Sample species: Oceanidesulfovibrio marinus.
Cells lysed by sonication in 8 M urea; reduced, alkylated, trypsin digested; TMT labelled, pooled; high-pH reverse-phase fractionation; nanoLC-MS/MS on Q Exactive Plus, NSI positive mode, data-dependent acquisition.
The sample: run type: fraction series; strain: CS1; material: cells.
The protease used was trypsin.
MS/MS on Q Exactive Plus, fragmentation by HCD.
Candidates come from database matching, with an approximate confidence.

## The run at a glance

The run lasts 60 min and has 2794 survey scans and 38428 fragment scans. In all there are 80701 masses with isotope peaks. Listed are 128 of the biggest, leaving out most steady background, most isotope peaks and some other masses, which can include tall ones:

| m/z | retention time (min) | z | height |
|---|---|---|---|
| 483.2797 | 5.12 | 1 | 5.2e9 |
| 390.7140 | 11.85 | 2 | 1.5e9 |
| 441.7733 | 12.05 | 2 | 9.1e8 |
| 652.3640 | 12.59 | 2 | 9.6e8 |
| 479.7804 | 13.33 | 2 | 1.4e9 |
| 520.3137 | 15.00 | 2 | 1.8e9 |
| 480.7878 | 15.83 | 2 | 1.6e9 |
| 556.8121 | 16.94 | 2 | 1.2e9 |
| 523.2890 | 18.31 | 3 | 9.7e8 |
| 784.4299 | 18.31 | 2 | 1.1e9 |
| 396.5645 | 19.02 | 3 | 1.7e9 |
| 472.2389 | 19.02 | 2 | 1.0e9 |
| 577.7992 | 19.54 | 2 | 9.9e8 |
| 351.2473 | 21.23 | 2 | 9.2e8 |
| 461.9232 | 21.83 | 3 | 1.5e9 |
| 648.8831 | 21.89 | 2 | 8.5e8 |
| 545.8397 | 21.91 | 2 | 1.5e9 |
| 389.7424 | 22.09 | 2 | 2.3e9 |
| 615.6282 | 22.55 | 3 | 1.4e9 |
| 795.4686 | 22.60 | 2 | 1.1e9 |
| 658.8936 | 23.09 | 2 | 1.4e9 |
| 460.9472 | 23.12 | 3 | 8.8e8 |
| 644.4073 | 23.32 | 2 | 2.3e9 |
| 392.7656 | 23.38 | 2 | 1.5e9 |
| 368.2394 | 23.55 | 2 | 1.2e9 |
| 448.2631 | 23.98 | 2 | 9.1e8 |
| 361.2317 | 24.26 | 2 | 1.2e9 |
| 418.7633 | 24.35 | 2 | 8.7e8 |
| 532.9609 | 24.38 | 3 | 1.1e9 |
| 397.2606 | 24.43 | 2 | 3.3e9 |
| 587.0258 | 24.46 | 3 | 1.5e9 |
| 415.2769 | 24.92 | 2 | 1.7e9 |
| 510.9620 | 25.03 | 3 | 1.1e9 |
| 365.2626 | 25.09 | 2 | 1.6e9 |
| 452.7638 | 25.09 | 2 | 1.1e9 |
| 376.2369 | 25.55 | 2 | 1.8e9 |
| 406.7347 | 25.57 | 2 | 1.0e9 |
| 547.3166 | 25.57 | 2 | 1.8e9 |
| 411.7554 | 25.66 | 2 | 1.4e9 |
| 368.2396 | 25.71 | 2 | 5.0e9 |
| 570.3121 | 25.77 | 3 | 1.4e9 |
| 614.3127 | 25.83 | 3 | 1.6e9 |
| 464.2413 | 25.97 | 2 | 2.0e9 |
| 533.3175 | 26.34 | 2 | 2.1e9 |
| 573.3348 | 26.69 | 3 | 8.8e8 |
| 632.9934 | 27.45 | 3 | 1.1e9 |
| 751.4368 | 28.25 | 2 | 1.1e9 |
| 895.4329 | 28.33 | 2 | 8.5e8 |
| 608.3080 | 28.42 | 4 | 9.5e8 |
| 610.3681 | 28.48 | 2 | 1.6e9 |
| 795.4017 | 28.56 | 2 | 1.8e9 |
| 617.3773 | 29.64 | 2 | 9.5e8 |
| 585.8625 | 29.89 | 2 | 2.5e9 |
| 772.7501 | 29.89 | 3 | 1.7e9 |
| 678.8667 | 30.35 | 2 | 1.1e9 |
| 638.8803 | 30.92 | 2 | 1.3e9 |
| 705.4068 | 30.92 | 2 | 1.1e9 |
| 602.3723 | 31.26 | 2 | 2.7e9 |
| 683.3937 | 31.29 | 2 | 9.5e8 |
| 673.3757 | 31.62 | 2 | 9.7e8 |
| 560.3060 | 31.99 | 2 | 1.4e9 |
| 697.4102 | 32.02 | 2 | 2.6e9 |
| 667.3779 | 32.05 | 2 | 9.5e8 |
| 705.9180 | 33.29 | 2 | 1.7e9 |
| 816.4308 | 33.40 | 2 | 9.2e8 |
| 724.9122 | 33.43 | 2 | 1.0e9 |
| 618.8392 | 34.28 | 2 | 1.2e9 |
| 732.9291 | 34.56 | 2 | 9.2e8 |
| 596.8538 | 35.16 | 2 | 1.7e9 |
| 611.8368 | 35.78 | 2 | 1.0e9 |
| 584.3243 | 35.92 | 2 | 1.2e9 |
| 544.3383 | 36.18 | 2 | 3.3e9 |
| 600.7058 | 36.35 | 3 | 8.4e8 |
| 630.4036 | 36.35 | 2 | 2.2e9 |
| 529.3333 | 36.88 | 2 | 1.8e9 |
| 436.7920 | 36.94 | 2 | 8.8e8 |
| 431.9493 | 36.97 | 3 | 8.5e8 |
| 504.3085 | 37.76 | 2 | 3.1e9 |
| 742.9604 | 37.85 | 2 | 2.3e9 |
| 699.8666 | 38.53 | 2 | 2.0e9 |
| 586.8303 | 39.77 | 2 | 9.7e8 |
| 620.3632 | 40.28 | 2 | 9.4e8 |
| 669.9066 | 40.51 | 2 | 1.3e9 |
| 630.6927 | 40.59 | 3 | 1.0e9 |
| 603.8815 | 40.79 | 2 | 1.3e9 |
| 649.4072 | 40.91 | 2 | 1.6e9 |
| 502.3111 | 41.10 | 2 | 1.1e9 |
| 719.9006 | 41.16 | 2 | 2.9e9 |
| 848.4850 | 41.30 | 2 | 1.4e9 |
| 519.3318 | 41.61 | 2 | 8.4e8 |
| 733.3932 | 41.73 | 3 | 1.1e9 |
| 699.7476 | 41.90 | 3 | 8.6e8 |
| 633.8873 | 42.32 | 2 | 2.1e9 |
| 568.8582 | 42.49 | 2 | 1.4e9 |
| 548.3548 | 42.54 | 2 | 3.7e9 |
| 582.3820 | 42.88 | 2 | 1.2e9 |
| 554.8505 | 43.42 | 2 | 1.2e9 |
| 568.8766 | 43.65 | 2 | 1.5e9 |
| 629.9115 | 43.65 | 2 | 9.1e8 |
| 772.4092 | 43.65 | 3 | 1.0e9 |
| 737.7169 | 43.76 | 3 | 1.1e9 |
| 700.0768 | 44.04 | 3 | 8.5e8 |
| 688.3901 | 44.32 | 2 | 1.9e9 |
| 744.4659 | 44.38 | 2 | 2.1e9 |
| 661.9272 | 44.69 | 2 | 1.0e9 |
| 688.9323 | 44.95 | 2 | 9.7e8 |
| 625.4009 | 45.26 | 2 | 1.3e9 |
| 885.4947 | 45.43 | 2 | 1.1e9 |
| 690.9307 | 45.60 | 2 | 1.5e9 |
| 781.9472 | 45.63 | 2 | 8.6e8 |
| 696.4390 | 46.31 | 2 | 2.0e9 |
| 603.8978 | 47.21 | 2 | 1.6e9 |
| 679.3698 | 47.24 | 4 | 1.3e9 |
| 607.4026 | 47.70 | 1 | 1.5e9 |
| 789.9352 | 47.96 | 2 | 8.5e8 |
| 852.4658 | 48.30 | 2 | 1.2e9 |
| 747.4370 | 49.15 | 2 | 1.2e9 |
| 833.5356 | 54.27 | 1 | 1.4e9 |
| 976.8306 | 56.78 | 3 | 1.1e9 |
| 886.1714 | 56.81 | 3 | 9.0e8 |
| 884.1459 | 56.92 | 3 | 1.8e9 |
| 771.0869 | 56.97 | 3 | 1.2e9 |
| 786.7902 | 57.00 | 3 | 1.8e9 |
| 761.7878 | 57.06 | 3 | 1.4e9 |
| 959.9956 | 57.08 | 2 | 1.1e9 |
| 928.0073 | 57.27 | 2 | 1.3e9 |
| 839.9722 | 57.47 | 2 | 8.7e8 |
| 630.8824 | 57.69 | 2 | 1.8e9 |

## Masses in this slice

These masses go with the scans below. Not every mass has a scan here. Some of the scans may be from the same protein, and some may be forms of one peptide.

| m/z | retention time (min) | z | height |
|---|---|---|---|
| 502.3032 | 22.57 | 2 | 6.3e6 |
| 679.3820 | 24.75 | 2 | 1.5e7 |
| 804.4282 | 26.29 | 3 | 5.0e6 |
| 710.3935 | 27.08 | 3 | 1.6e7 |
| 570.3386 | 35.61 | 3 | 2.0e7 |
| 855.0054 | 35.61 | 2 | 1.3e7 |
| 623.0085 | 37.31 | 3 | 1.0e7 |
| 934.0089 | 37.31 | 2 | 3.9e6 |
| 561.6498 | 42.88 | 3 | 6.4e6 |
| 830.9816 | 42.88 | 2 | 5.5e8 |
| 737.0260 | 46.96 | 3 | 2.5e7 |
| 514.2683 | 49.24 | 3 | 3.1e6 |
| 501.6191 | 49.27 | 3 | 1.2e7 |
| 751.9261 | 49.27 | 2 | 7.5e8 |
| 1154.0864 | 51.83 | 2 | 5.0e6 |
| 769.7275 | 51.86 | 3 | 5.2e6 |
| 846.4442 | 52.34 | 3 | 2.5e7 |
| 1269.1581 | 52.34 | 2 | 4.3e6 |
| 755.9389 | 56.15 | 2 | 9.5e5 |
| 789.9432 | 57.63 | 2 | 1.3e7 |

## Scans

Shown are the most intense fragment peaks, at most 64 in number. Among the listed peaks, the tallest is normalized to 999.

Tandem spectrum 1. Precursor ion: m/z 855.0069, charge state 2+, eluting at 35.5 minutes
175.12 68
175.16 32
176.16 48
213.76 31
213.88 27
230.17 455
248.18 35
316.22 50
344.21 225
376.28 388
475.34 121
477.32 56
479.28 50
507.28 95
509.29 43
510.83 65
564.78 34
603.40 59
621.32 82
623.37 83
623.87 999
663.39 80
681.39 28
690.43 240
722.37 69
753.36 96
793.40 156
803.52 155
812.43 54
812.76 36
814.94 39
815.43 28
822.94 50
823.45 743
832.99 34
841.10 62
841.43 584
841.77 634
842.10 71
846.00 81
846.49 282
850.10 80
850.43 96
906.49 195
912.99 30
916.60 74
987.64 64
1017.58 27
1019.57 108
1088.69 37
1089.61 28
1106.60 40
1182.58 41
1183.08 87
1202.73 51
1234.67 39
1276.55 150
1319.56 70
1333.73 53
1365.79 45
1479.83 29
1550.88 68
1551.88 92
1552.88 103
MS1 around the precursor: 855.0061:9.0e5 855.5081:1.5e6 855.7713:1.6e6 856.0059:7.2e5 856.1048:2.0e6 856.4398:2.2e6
Likeliest peptide: [+229.1629]-NYNTAIISQVK[+229.1629]
Confidence: 0.99
Source protein: Phosphoenolpyruvate synthase (DQK91_06945, A0A6P1ZK04)
What each peak is:
y(1)	376.28
y(2)	475.34
y(3)	603.40
y(4)	690.43
y(5)	803.52
y(6)	916.60
y(7)	987.64
y(8)	1088.69
y(9)	1202.73
y(10)	1365.79
b(1)	344.21
b(2)	507.28
b(3)	621.32
b(4)	722.37
b(5)	793.40
b(6)	906.49
b(7)	1019.57
b(8)	1106.60
b(9)	1234.67
b(10)	1333.73
a(1)	316.22
a(2)	479.28
precursor-H2O 2+	846.00
precursor-NH3 2+	846.49
tag ion	230.17

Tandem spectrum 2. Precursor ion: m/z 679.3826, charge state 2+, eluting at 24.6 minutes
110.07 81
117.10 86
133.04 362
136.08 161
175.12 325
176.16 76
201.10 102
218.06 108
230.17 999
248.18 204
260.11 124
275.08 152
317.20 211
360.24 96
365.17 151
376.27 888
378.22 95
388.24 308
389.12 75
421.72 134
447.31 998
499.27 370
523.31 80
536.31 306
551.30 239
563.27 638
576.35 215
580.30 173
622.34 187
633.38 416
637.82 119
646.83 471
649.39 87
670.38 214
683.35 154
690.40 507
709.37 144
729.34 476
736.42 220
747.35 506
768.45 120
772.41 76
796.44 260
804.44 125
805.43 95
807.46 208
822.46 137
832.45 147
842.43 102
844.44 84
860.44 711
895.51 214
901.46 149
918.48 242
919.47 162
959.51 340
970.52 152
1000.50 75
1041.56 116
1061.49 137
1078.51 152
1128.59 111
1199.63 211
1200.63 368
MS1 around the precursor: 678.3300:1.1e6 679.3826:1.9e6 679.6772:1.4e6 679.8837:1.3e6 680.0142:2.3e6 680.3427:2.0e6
Likeliest peptide: [+229.1629]-SAYASIC[+57.0215]K[+229.1629]
Confidence: 0.99
Source protein: Phosphoenolpyruvate synthase (DQK91_06945, A0A6P1ZK04)
What each peak is:
y(1)	376.27
y(2)	536.31
y(3)	649.39
y(4)	736.42
y(5)	807.46
y(6)	970.52
y(7)	1041.56
b(1)	317.20
b(2)	388.24
b(3)	551.30
b(4)	622.34
b(5)	709.37
b(6)	822.46
b(6)-H2O	804.44
a(2)	360.24
a(3)	523.31
precursor-H2O 2+	670.38
imm C(cam)	133.04
imm Y	136.08
tag ion	230.17
Looks chimeric with: [+229.1629]-M[+15.9949]ADPSIVC[+57.0215]GGNGGEAK[+229.1629] [z=3] - y(2) 447.31, b(3) 563.27, y(3) 576.35, y(4) 633.38, y(5) 690.40, b(5) 747.35, b(6) 860.44, y(8) 918.48, b(7) 959.51, y(9) 1078.51

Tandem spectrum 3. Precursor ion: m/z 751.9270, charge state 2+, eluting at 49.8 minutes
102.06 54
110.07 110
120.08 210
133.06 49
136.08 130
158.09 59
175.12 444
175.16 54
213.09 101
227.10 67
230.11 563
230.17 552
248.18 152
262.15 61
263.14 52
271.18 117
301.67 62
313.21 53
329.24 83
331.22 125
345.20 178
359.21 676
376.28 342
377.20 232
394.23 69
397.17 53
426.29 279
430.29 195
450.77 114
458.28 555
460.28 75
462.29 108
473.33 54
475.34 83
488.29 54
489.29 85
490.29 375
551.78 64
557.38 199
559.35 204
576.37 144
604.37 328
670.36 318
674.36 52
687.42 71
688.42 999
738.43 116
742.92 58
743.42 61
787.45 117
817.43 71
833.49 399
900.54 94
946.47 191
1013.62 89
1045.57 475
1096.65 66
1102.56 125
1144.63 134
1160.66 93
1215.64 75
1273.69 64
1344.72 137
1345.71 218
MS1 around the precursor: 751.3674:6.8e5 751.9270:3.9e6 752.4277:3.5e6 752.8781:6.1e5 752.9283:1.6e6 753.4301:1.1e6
Likeliest peptide: [+229.1629]-EVPDFEVGLLR
Confidence: 0.99
Source protein: Phosphoenolpyruvate synthase (DQK91_06945, A0A6P1ZK04)
What each peak is:
y(1)	175.12
y(5)	557.38
y(7)	833.49
y(9)	1045.57
y(10)	1144.63
b(1)	359.21
b(2)	458.28
b(4)	670.36
b(5)	817.43
b(6)	946.47
b(8)	1102.56
b(9)	1215.64
y(1)-NH3	158.09
y(2)-NH3	271.18
a(1)	331.22
a(2)	430.29
precursor-H2O 2+	742.92
imm E	102.06
imm F	120.08
tag ion	230.17
precursor-H2O 2+ M+1	743.42

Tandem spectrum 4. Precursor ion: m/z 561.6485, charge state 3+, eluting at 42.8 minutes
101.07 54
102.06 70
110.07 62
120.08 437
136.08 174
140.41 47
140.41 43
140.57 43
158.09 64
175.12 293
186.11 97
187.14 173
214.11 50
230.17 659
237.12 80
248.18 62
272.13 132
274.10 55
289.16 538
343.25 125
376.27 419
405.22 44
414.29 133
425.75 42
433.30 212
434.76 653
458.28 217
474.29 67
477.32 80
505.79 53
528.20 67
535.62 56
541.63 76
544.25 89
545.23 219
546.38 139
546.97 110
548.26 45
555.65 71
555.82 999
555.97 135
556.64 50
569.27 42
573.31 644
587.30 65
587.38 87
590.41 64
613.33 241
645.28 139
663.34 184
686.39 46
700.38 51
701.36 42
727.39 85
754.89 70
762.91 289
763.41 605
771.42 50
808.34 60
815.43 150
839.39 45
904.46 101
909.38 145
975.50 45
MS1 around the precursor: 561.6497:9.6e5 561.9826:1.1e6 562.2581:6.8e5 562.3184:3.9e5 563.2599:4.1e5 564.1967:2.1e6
Likeliest peptide: not identified

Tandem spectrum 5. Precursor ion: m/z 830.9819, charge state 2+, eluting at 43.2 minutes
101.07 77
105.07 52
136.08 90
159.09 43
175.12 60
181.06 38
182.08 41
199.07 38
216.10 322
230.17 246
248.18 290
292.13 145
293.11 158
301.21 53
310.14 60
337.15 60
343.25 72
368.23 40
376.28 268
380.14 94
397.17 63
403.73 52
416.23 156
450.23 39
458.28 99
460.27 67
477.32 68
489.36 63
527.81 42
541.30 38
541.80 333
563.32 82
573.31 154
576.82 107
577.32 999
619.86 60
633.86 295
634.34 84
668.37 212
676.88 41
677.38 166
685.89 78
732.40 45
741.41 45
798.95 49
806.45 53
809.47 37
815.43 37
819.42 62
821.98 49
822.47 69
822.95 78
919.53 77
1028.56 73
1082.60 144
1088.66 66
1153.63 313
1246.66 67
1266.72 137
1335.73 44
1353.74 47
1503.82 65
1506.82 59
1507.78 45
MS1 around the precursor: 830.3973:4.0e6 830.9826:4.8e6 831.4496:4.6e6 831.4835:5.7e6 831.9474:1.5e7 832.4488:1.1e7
Likeliest peptide: [+229.1629]-LDDLEQQLTK[+229.1629]
Confidence: 0.99
Source protein: Phosphoenolpyruvate synthase (DQK91_06945, A0A6P1ZK04)
What each peak is:
y(1)	376.28
y(2)	477.32
y(7)	1088.66
b(1)	343.25
b(2)	458.28
b(3)	573.31
b(5)	815.43
precursor-H2O 2+	821.98
precursor-NH3 2+	822.47
imm Q	101.07
tag ion	230.17

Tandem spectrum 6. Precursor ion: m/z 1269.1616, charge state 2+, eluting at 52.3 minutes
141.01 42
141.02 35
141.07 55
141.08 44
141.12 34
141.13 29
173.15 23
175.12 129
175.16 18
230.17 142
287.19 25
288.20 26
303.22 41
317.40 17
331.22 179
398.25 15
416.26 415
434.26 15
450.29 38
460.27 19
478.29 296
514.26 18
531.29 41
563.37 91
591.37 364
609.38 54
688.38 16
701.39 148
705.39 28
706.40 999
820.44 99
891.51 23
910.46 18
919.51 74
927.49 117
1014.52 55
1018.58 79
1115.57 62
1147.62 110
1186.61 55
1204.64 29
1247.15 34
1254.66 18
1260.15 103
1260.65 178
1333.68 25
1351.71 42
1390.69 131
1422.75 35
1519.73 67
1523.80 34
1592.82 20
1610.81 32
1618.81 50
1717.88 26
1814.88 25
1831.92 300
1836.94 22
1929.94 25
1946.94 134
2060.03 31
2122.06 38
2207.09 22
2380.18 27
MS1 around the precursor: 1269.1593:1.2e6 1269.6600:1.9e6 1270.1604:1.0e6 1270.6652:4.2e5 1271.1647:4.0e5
Likeliest peptide: [+229.1629]-TFIN[+0.9840]NVVEGFATSPEGIDQLR
Confidence: 0.99
Source protein: Phosphoenolpyruvate synthase (DQK91_06945, A0A6P1ZK04)
What each peak is:
y(1)	175.12
y(2)	288.20
y(3)	416.26
y(4)	531.29
y(6)	701.39
y(8)	927.49
y(9)	1014.52
y(10)	1115.57
y(11)	1186.61
y(12)	1333.68
y(13)	1390.69
y(14)	1519.73
y(15)	1618.81
y(16)	1717.88
y(17)	1831.92
y(18)	1946.94
y(19)	2060.03
y(20)	2207.09
b(1)	331.22
b(2)	478.29
b(3)	591.37
b(4)	706.40
b(5)	820.44
b(6)	919.51
b(7)	1018.58
b(8)	1147.62
b(9)	1204.64
b(10)	1351.71
b(11)	1422.75
b(12)	1523.80
b(13)	1610.81
b(18)	2122.06
y(3)-H2O	398.25
y(4)-NH3	514.26
y(8)-NH3	910.46
y(17)-NH3	1814.88
b(2)-H2O	460.27
b(4)-H2O	688.38
b(13)-H2O	1592.82
a(1)	303.22
a(2)	450.29
a(3)	563.37
a(6)	891.51
precursor-H2O 2+	1260.15
precursor-NH3 2+	1260.65
tag ion	230.17

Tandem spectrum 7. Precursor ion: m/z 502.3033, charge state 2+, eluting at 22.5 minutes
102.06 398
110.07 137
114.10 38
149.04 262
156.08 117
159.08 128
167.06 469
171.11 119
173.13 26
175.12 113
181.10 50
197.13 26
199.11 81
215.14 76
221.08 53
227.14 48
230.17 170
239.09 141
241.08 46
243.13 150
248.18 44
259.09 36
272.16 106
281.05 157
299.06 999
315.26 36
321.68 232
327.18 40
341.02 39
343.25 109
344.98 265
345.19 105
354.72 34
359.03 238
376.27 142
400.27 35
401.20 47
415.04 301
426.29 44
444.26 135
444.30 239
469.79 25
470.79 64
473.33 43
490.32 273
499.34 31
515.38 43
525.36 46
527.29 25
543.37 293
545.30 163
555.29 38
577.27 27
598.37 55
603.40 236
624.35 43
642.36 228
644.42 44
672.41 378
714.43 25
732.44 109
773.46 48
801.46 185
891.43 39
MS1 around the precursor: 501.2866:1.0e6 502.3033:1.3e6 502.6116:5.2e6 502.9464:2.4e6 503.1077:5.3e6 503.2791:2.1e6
Likeliest peptide: SALELNK[+229.1629]
Confidence: 0.70
Alternatives: none of these (0.30)
Source protein: Phosphoenolpyruvate synthase (DQK91_06945, A0A6P1ZK04), if the peptide is right
What each peak is:
y(1)	376.27
y(2)	490.32
y(3)	603.40
y(4)	732.44
b(2)	159.08
b(3)	272.16
b(4)	401.20
y(4)-H2O	714.43
imm E	102.06
tag ion	230.17

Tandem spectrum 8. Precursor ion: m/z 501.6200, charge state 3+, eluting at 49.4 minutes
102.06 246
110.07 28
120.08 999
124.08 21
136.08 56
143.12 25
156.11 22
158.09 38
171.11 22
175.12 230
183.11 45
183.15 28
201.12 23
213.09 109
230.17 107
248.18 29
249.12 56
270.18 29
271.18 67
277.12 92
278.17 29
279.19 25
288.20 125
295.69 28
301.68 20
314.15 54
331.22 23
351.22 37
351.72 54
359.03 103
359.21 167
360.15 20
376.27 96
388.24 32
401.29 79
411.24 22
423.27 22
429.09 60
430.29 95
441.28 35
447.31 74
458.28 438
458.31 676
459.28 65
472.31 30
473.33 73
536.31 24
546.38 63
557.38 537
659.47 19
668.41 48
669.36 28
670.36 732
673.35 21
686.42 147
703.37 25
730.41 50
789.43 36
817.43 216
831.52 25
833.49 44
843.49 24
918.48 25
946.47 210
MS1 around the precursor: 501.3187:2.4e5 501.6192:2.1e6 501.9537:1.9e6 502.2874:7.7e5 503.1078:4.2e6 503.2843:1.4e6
Same neutral mass as scan 3, in a different charge state and at about the same time. The peaks in common include scan 3's b(1), b(2), b(4), b(5), b(6), y(1), y(5) and y(7).
Likeliest peptide: [+229.1629]-EVPDFEVGLLR
Confidence: 0.99
Source protein: Phosphoenolpyruvate synthase (DQK91_06945, A0A6P1ZK04)
What each peak is:
y(1)	175.12
y(2)	288.20
y(3)	401.29
y(4)	458.31
y(5)	557.38
y(5) 2+	279.19
y(6)	686.42
y(7)	833.49
b(1)	359.21
b(2)	458.28
b(4)	670.36
b(5)	817.43
b(6)	946.47
y(1)-NH3	158.09
y(2)-NH3	271.18
y(4)-NH3	441.28
y(6)-H2O	668.41
a(1)	331.22
a(2)	430.29
a(5)	789.43
a(6)	918.48
internal GL-CO	143.12
internal GL	171.11
internal PD	213.09
internal FE-CO	249.12
internal VGL	270.18
internal FE	277.12
internal PDF	360.15
imm E	102.06
imm F	120.08
tag ion	230.17

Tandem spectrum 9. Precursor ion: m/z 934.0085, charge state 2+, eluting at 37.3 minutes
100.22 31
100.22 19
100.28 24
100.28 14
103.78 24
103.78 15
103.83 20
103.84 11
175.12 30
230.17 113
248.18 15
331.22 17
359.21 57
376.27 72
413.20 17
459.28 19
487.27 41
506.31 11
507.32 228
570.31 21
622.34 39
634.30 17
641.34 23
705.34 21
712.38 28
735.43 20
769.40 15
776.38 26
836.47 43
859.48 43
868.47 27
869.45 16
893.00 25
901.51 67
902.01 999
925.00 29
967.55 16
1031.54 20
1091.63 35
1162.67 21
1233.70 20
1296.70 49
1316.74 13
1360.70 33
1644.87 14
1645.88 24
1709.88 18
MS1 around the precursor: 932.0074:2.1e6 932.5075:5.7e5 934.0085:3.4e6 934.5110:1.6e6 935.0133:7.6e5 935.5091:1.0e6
Likeliest peptide: [+229.1629]-EQM[+15.9949]AAGVVTLDMK[+229.1629]
Confidence: 0.99
Source protein: Phosphoenolpyruvate synthase (DQK91_06945, A0A6P1ZK04)
What each peak is:
y(1)	376.27
y(2)	507.32
y(3)	622.34
y(4)	735.43
y(5)	836.47
y(8)	1091.63
y(9)	1162.67
y(10)	1233.70
b(1)	359.21
b(2)	487.27
b(3)	634.30
b(4)	705.34
b(5)	776.38
b(8)	1031.54
b(11)	1360.70
y(11)-CH4SO	1316.74
b(3)-CH4SO	570.31
b(4)-CH4SO	641.34
b(5)-CH4SO	712.38
b(6)-CH4SO	769.40
b(7)-CH4SO	868.47
b(8)-CH4SO	967.55
b(11)-CH4SO	1296.70
a(1)	331.22
a(2)	459.28
precursor-CH4SO 2+	902.01
precursor-H2O 2+	925.00
tag ion	230.17

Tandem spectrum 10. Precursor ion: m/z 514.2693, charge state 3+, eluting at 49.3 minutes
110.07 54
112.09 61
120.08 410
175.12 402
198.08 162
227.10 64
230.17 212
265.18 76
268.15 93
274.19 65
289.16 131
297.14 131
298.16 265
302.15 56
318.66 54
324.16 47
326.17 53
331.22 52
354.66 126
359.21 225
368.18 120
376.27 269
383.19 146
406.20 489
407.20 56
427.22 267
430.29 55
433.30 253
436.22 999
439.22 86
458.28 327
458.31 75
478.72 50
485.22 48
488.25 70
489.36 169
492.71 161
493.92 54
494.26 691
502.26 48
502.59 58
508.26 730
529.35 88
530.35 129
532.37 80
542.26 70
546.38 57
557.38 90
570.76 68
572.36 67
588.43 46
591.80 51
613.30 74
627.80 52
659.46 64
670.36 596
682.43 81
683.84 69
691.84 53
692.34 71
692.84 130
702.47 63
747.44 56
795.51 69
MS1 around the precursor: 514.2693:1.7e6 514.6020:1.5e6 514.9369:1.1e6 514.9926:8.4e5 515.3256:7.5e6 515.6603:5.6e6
Compared with scan 3, this peptide measures about 37.95 Da heavier. Recurring here: that scan's b(1), b(2), b(4), y(1) and y(5).
Likeliest peptide: [+229.1629]-EVPDFEVGLLR plus a calcium ion in place of two protons (+37.947 Da), site not determined
Confidence: 0.90
Source protein: Phosphoenolpyruvate synthase (DQK91_06945, A0A6P1ZK04)
What each peak is:
y(1)	175.12
y(4)	458.31
y(5)	557.38
y(7) 2+	436.22
y(9) 2+	542.26
y(10) 2+	591.80
b(1)	359.21
b(2)	458.28
b(4)	670.36
y(7)-H2O 2+	427.22
y(8)-NH3 2+	485.22
a(1)	331.22
a(2)	430.29
precursor-H2O 3+	508.26
imm R-NH3	112.09
imm F	120.08
tag ion	230.17

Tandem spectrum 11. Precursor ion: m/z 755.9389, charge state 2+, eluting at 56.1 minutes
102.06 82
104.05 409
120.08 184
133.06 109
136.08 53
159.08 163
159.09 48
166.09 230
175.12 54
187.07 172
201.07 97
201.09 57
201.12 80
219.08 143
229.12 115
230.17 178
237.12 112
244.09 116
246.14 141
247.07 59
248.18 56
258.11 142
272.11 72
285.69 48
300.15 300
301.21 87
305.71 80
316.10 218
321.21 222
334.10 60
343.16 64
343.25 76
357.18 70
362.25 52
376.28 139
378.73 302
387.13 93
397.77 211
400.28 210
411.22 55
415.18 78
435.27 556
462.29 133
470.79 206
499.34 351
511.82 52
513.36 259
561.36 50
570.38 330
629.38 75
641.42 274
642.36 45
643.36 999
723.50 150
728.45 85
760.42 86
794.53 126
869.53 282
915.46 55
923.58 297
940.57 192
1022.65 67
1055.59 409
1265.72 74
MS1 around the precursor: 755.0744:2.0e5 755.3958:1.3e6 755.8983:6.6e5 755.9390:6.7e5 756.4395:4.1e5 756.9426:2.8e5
Likeliest peptide: [+229.1629]-GLLPLAEVGGEIN
Confidence: 0.99
Source protein: Phosphoenolpyruvate synthase (DQK91_06945, A0A6P1ZK04)
What each peak is:
y(1)	133.06
y(2)	246.14
b(2)	400.28
b(3)	513.36
b(5)	723.50
b(6)	794.53
b(7)	923.58
b(8)	1022.65
b(11)	1265.72
y(2)-NH3	229.12
y(3)-H2O	357.18
y(4)-NH3	415.18
imm E	102.06
tag ion	230.17

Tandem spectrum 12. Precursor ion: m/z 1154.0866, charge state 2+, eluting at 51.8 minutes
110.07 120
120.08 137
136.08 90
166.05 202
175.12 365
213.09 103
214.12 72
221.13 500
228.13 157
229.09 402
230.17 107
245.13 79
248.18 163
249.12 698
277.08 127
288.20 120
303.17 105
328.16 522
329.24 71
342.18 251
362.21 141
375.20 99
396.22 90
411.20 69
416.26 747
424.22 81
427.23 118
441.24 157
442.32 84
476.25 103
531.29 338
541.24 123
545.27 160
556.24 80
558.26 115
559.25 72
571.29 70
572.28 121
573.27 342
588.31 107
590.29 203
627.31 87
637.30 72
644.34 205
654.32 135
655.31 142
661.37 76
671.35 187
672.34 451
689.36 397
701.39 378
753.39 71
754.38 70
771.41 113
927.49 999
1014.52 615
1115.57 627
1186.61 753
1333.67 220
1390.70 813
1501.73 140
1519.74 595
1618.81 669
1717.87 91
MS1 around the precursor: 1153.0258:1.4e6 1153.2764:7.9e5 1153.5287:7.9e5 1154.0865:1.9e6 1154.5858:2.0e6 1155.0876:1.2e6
Compared with scan 6, this peptide measures about 230.15 Da lighter. Shared peaks include that scan's y(9), y(10), y(11), y(12), y(13), y(14), y(15) and y(16). Shifted by that mass: scan 6's b(4) to 476.25, b(5) to 590.29, b(6) to 689.36.
Likeliest peptide: TFINNVVEGFATSPEGIDQLR
Confidence: 0.99
Source protein: Phosphoenolpyruvate synthase (DQK91_06945, A0A6P1ZK04)
What each peak is:
y(1)	175.12
y(2)	288.20
y(3)	416.26
y(4)	531.29
y(6)	701.39
y(8)	927.49
y(9)	1014.52
y(10)	1115.57
y(11)	1186.61
y(12)	1333.67
y(13)	1390.70
y(14)	1519.74
y(15)	1618.81
y(16)	1717.87
b(2)	249.12
b(3)	362.21
b(4)	476.25
b(5)	590.29
b(6)	689.36
y(14)-H2O	1501.73
b(5)-H2O	572.28
b(5)-NH3	573.27
b(6)-H2O	671.35
b(6)-NH3	672.34
b(7)-NH3	771.41
a(2)	221.13
a(6)	661.37
internal NV	214.12
internal IN	228.13
internal NN	229.09
internal NNV	328.16
internal INN	342.18
internal FIN	375.20
internal NNVV	427.23
internal INNV	441.24
imm F	120.08

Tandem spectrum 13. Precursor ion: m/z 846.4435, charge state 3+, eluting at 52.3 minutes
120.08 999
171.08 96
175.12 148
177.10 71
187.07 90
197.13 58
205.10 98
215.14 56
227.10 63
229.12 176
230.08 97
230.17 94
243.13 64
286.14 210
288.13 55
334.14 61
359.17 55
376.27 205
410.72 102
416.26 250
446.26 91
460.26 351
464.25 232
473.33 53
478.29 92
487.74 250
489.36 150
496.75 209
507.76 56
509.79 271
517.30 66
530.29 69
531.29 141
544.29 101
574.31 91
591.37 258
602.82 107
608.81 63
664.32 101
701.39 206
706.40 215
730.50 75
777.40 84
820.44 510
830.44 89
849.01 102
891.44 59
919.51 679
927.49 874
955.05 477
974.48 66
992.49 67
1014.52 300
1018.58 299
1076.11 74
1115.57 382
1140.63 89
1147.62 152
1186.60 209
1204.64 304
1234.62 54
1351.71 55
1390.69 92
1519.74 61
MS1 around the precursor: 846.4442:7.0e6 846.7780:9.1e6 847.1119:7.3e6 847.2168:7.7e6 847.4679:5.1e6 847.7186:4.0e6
The same neutral mass as scan 6, in a different charge state and at about the same time. Recurring here: scan 6's y(4), y(6), y(8), y(9), y(10), y(11), y(13) and y(14).
Likeliest peptide: [+229.1629]-TFIN[+0.9840]NVVEGFATSPEGIDQLR
Confidence: 0.98
Source protein: Phosphoenolpyruvate synthase (DQK91_06945, A0A6P1ZK04)
What each peak is:
y(1)	175.12
y(3)	416.26
y(4)	531.29
y(6)	701.39
y(7)	830.44
y(8)	927.49
y(8) 2+	464.25
y(9)	1014.52
y(9) 2+	507.76
y(10)	1115.57
y(11)	1186.60
y(13)	1390.69
y(14)	1519.74
b(2)	478.29
b(3)	591.37
b(4)	706.40
b(5)	820.44
b(6)	919.51
b(7)	1018.58
b(8)	1147.62
b(9)	1204.64
b(10)	1351.71
internal GF-CO	177.10
internal EG	187.07
internal GF	205.10
internal PE	227.10
internal IN[+0.9840]	229.12
internal N[+0.9840]N	230.08
internal VEG	286.14
internal EGF	334.14
imm F	120.08
tag ion	230.17

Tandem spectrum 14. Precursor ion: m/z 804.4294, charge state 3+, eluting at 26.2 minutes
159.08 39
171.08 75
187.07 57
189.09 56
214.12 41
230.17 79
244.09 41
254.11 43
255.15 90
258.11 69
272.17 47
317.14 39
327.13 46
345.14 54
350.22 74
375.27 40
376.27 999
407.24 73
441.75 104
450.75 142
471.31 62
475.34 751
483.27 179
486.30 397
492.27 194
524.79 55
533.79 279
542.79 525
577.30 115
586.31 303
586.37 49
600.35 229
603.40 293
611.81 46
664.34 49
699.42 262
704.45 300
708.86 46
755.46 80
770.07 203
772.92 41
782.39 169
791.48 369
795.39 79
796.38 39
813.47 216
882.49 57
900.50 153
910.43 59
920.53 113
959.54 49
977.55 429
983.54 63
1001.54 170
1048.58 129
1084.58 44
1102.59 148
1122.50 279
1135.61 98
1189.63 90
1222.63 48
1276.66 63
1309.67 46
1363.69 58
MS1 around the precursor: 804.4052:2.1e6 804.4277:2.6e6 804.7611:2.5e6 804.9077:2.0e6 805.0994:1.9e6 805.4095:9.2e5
Likeliest peptide: [+229.1629]-LGAEVNSTTSSSAGESTQVK[+229.1629]
Confidence: 0.99
Source protein: Phosphoenolpyruvate synthase (DQK91_06945, A0A6P1ZK04)
What each peak is:
y(1)	376.27
y(2)	475.34
y(3)	603.40
y(4)	704.45
y(5)	791.48
y(6)	920.53
y(7)	977.55
y(8)	1048.58
y(9)	1135.61
y(11)	1309.67
b(3)	471.31
b(4)	600.35
b(5)	699.42
b(6)	813.47
b(7)	900.50
b(8)	1001.54
b(9)	1102.59
b(10)	1189.63
b(11)	1276.66
b(12)	1363.69
y(3)-NH3	586.37
y(7)-H2O	959.54
b(7)-H2O	882.49
b(8)-H2O	983.54
b(9)-H2O	1084.58
internal SA	159.08
internal ST-H2O	171.08
internal GE	187.07
internal ST	189.09
internal VN	214.12
internal GAE	258.11
internal STQ	317.14
internal SAGE	345.14
tag ion	230.17

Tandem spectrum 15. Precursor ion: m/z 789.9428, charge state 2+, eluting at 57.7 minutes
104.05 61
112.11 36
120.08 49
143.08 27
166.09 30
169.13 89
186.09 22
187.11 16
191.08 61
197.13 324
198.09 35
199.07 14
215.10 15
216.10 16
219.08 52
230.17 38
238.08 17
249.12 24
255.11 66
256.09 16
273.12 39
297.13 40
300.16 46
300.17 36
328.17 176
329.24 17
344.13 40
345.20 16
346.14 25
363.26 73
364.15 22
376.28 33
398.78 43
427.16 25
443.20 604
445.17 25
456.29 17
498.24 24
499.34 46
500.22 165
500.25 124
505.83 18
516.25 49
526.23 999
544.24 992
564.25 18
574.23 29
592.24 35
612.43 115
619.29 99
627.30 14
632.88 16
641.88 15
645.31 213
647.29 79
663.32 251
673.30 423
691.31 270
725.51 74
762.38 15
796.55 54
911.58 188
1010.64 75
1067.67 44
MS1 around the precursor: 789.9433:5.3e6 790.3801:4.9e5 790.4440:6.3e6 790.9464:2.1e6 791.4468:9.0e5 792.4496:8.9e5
Likeliest peptide: [+229.1629]-VGLILADVGQSMF
Confidence: 0.90
Source protein: Phosphoenolpyruvate synthase (DQK91_06945, A0A6P1ZK04)
What each peak is:
y(1)	166.09
y(2)	297.13
b(1)	329.24
b(3)	499.34
b(4)	612.43
b(5)	725.51
b(6)	796.55
b(7)	911.58
b(8)	1010.64
b(9)	1067.67
imm M	104.05
imm F	120.08
tag ion	230.17

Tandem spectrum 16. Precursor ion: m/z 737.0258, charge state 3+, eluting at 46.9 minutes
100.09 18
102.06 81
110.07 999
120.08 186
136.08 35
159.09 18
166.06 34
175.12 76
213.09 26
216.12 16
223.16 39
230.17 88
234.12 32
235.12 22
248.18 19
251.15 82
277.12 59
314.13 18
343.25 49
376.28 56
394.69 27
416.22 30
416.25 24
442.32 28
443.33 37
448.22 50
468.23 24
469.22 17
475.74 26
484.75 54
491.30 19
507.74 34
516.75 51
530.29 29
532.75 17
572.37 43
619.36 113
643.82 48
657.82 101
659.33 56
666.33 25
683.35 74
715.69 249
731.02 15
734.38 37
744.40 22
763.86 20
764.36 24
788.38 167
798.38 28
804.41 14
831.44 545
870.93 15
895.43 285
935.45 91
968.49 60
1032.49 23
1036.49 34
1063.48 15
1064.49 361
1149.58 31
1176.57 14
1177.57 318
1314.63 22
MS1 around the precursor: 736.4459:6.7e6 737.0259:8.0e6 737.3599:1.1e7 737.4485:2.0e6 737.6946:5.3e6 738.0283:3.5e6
Likeliest peptide: [+229.1629]-WNEEFELHPDTIFM[+15.9949]R
Confidence: 0.99
Source protein: Phosphoenolpyruvate synthase (DQK91_06945, A0A6P1ZK04)
What each peak is:
y(1)	175.12
y(3)	469.22
y(3) 2+	235.12
y(5)	683.35
y(6)	798.38
y(7)	895.43
y(7) 2+	448.22
y(8)	1032.49
y(8) 2+	516.75
b(1)	416.25
b(2)	530.29
b(3)	659.33
b(4)	788.38
b(5)	935.45
b(6)	1064.49
b(7)	1177.57
b(8)	1314.63
b(8) 2+	657.82
b(10) 2+	763.86
b(12) 2+	870.93
y(5)-CH4SO	619.36
y(5)-NH3	666.33
y(6)-CH4SO	734.38
y(7)-CH4SO	831.44
y(7)-CH4SO 2+	416.22
y(8)-CH4SO	968.49
y(8)-CH4SO 2+	484.75
y(8)-H2O 2+	507.74
a(6)	1036.49
a(7)	1149.58
precursor-CH4SO 3+	715.69
precursor-H2O 3+	731.02
internal PD	213.09
internal LH-CO	223.16
internal LH	251.15
internal EF	277.12
internal PDT	314.13
imm E	102.06
imm H	110.07
imm F	120.08
imm W	159.09
tag ion	230.17
b(10) 2+ M+1	764.36

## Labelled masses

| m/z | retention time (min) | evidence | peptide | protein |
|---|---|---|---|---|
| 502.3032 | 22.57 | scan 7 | SALELNK[+229.1629] (uncertain) | Phosphoenolpyruvate synthase (A0A6P1ZK04), if the peptide is right |
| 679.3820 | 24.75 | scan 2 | [+229.1629]-SAYASIC[+57.0215]K[+229.1629] | Phosphoenolpyruvate synthase (A0A6P1ZK04) |
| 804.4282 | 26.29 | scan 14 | [+229.1629]-LGAEVNSTTSSSAGESTQVK[+229.1629] | Phosphoenolpyruvate synthase (A0A6P1ZK04) |
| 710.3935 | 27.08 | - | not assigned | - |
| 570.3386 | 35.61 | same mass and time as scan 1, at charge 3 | [+229.1629]-NYNTAIISQVK[+229.1629] | Phosphoenolpyruvate synthase (A0A6P1ZK04) |
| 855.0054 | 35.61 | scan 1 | [+229.1629]-NYNTAIISQVK[+229.1629] | Phosphoenolpyruvate synthase (A0A6P1ZK04) |
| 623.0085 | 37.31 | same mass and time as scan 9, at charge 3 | [+229.1629]-EQM[+15.9949]AAGVVTLDMK[+229.1629] | Phosphoenolpyruvate synthase (A0A6P1ZK04) |
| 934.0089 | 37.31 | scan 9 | [+229.1629]-EQM[+15.9949]AAGVVTLDMK[+229.1629] | Phosphoenolpyruvate synthase (A0A6P1ZK04) |
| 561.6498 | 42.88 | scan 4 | not assigned | - |
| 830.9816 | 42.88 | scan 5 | [+229.1629]-LDDLEQQLTK[+229.1629] | Phosphoenolpyruvate synthase (A0A6P1ZK04) |
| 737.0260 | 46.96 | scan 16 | [+229.1629]-WNEEFELHPDTIFM[+15.9949]R | Phosphoenolpyruvate synthase (A0A6P1ZK04) |
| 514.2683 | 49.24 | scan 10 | [+229.1629]-EVPDFEVGLLR plus a calcium ion in place of two protons (+37.947 Da), site not determined | Phosphoenolpyruvate synthase (A0A6P1ZK04) |
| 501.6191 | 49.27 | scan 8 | [+229.1629]-EVPDFEVGLLR | Phosphoenolpyruvate synthase (A0A6P1ZK04) |
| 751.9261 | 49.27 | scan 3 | [+229.1629]-EVPDFEVGLLR | Phosphoenolpyruvate synthase (A0A6P1ZK04) |
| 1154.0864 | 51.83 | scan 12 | TFINNVVEGFATSPEGIDQLR | Phosphoenolpyruvate synthase (A0A6P1ZK04) |
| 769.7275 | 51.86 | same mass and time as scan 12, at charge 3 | TFINNVVEGFATSPEGIDQLR | Phosphoenolpyruvate synthase (A0A6P1ZK04) |
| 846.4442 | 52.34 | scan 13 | [+229.1629]-TFIN[+0.9840]NVVEGFATSPEGIDQLR | Phosphoenolpyruvate synthase (A0A6P1ZK04) |
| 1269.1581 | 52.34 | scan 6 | [+229.1629]-TFIN[+0.9840]NVVEGFATSPEGIDQLR | Phosphoenolpyruvate synthase (A0A6P1ZK04) |
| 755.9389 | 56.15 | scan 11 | [+229.1629]-GLLPLAEVGGEIN | Phosphoenolpyruvate synthase (A0A6P1ZK04) |
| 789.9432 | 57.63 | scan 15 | [+229.1629]-VGLILADVGQSMF | Phosphoenolpyruvate synthase (A0A6P1ZK04) |

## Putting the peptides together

- Scans 1, 2, 3, 5, 6, 8, 9, 10, 11, 12, 13, 14, 15 and 16: 10 peptides of Phosphoenolpyruvate synthase (DQK91_06945, A0A6P1ZK04). These scans cover residues 57-67, 128-147, 150-170, 195-202, 446-460, 579-591, 602-614, 620-630, 661-670 and 674-686 of its 1201 residues. Scan 7 may belong here too.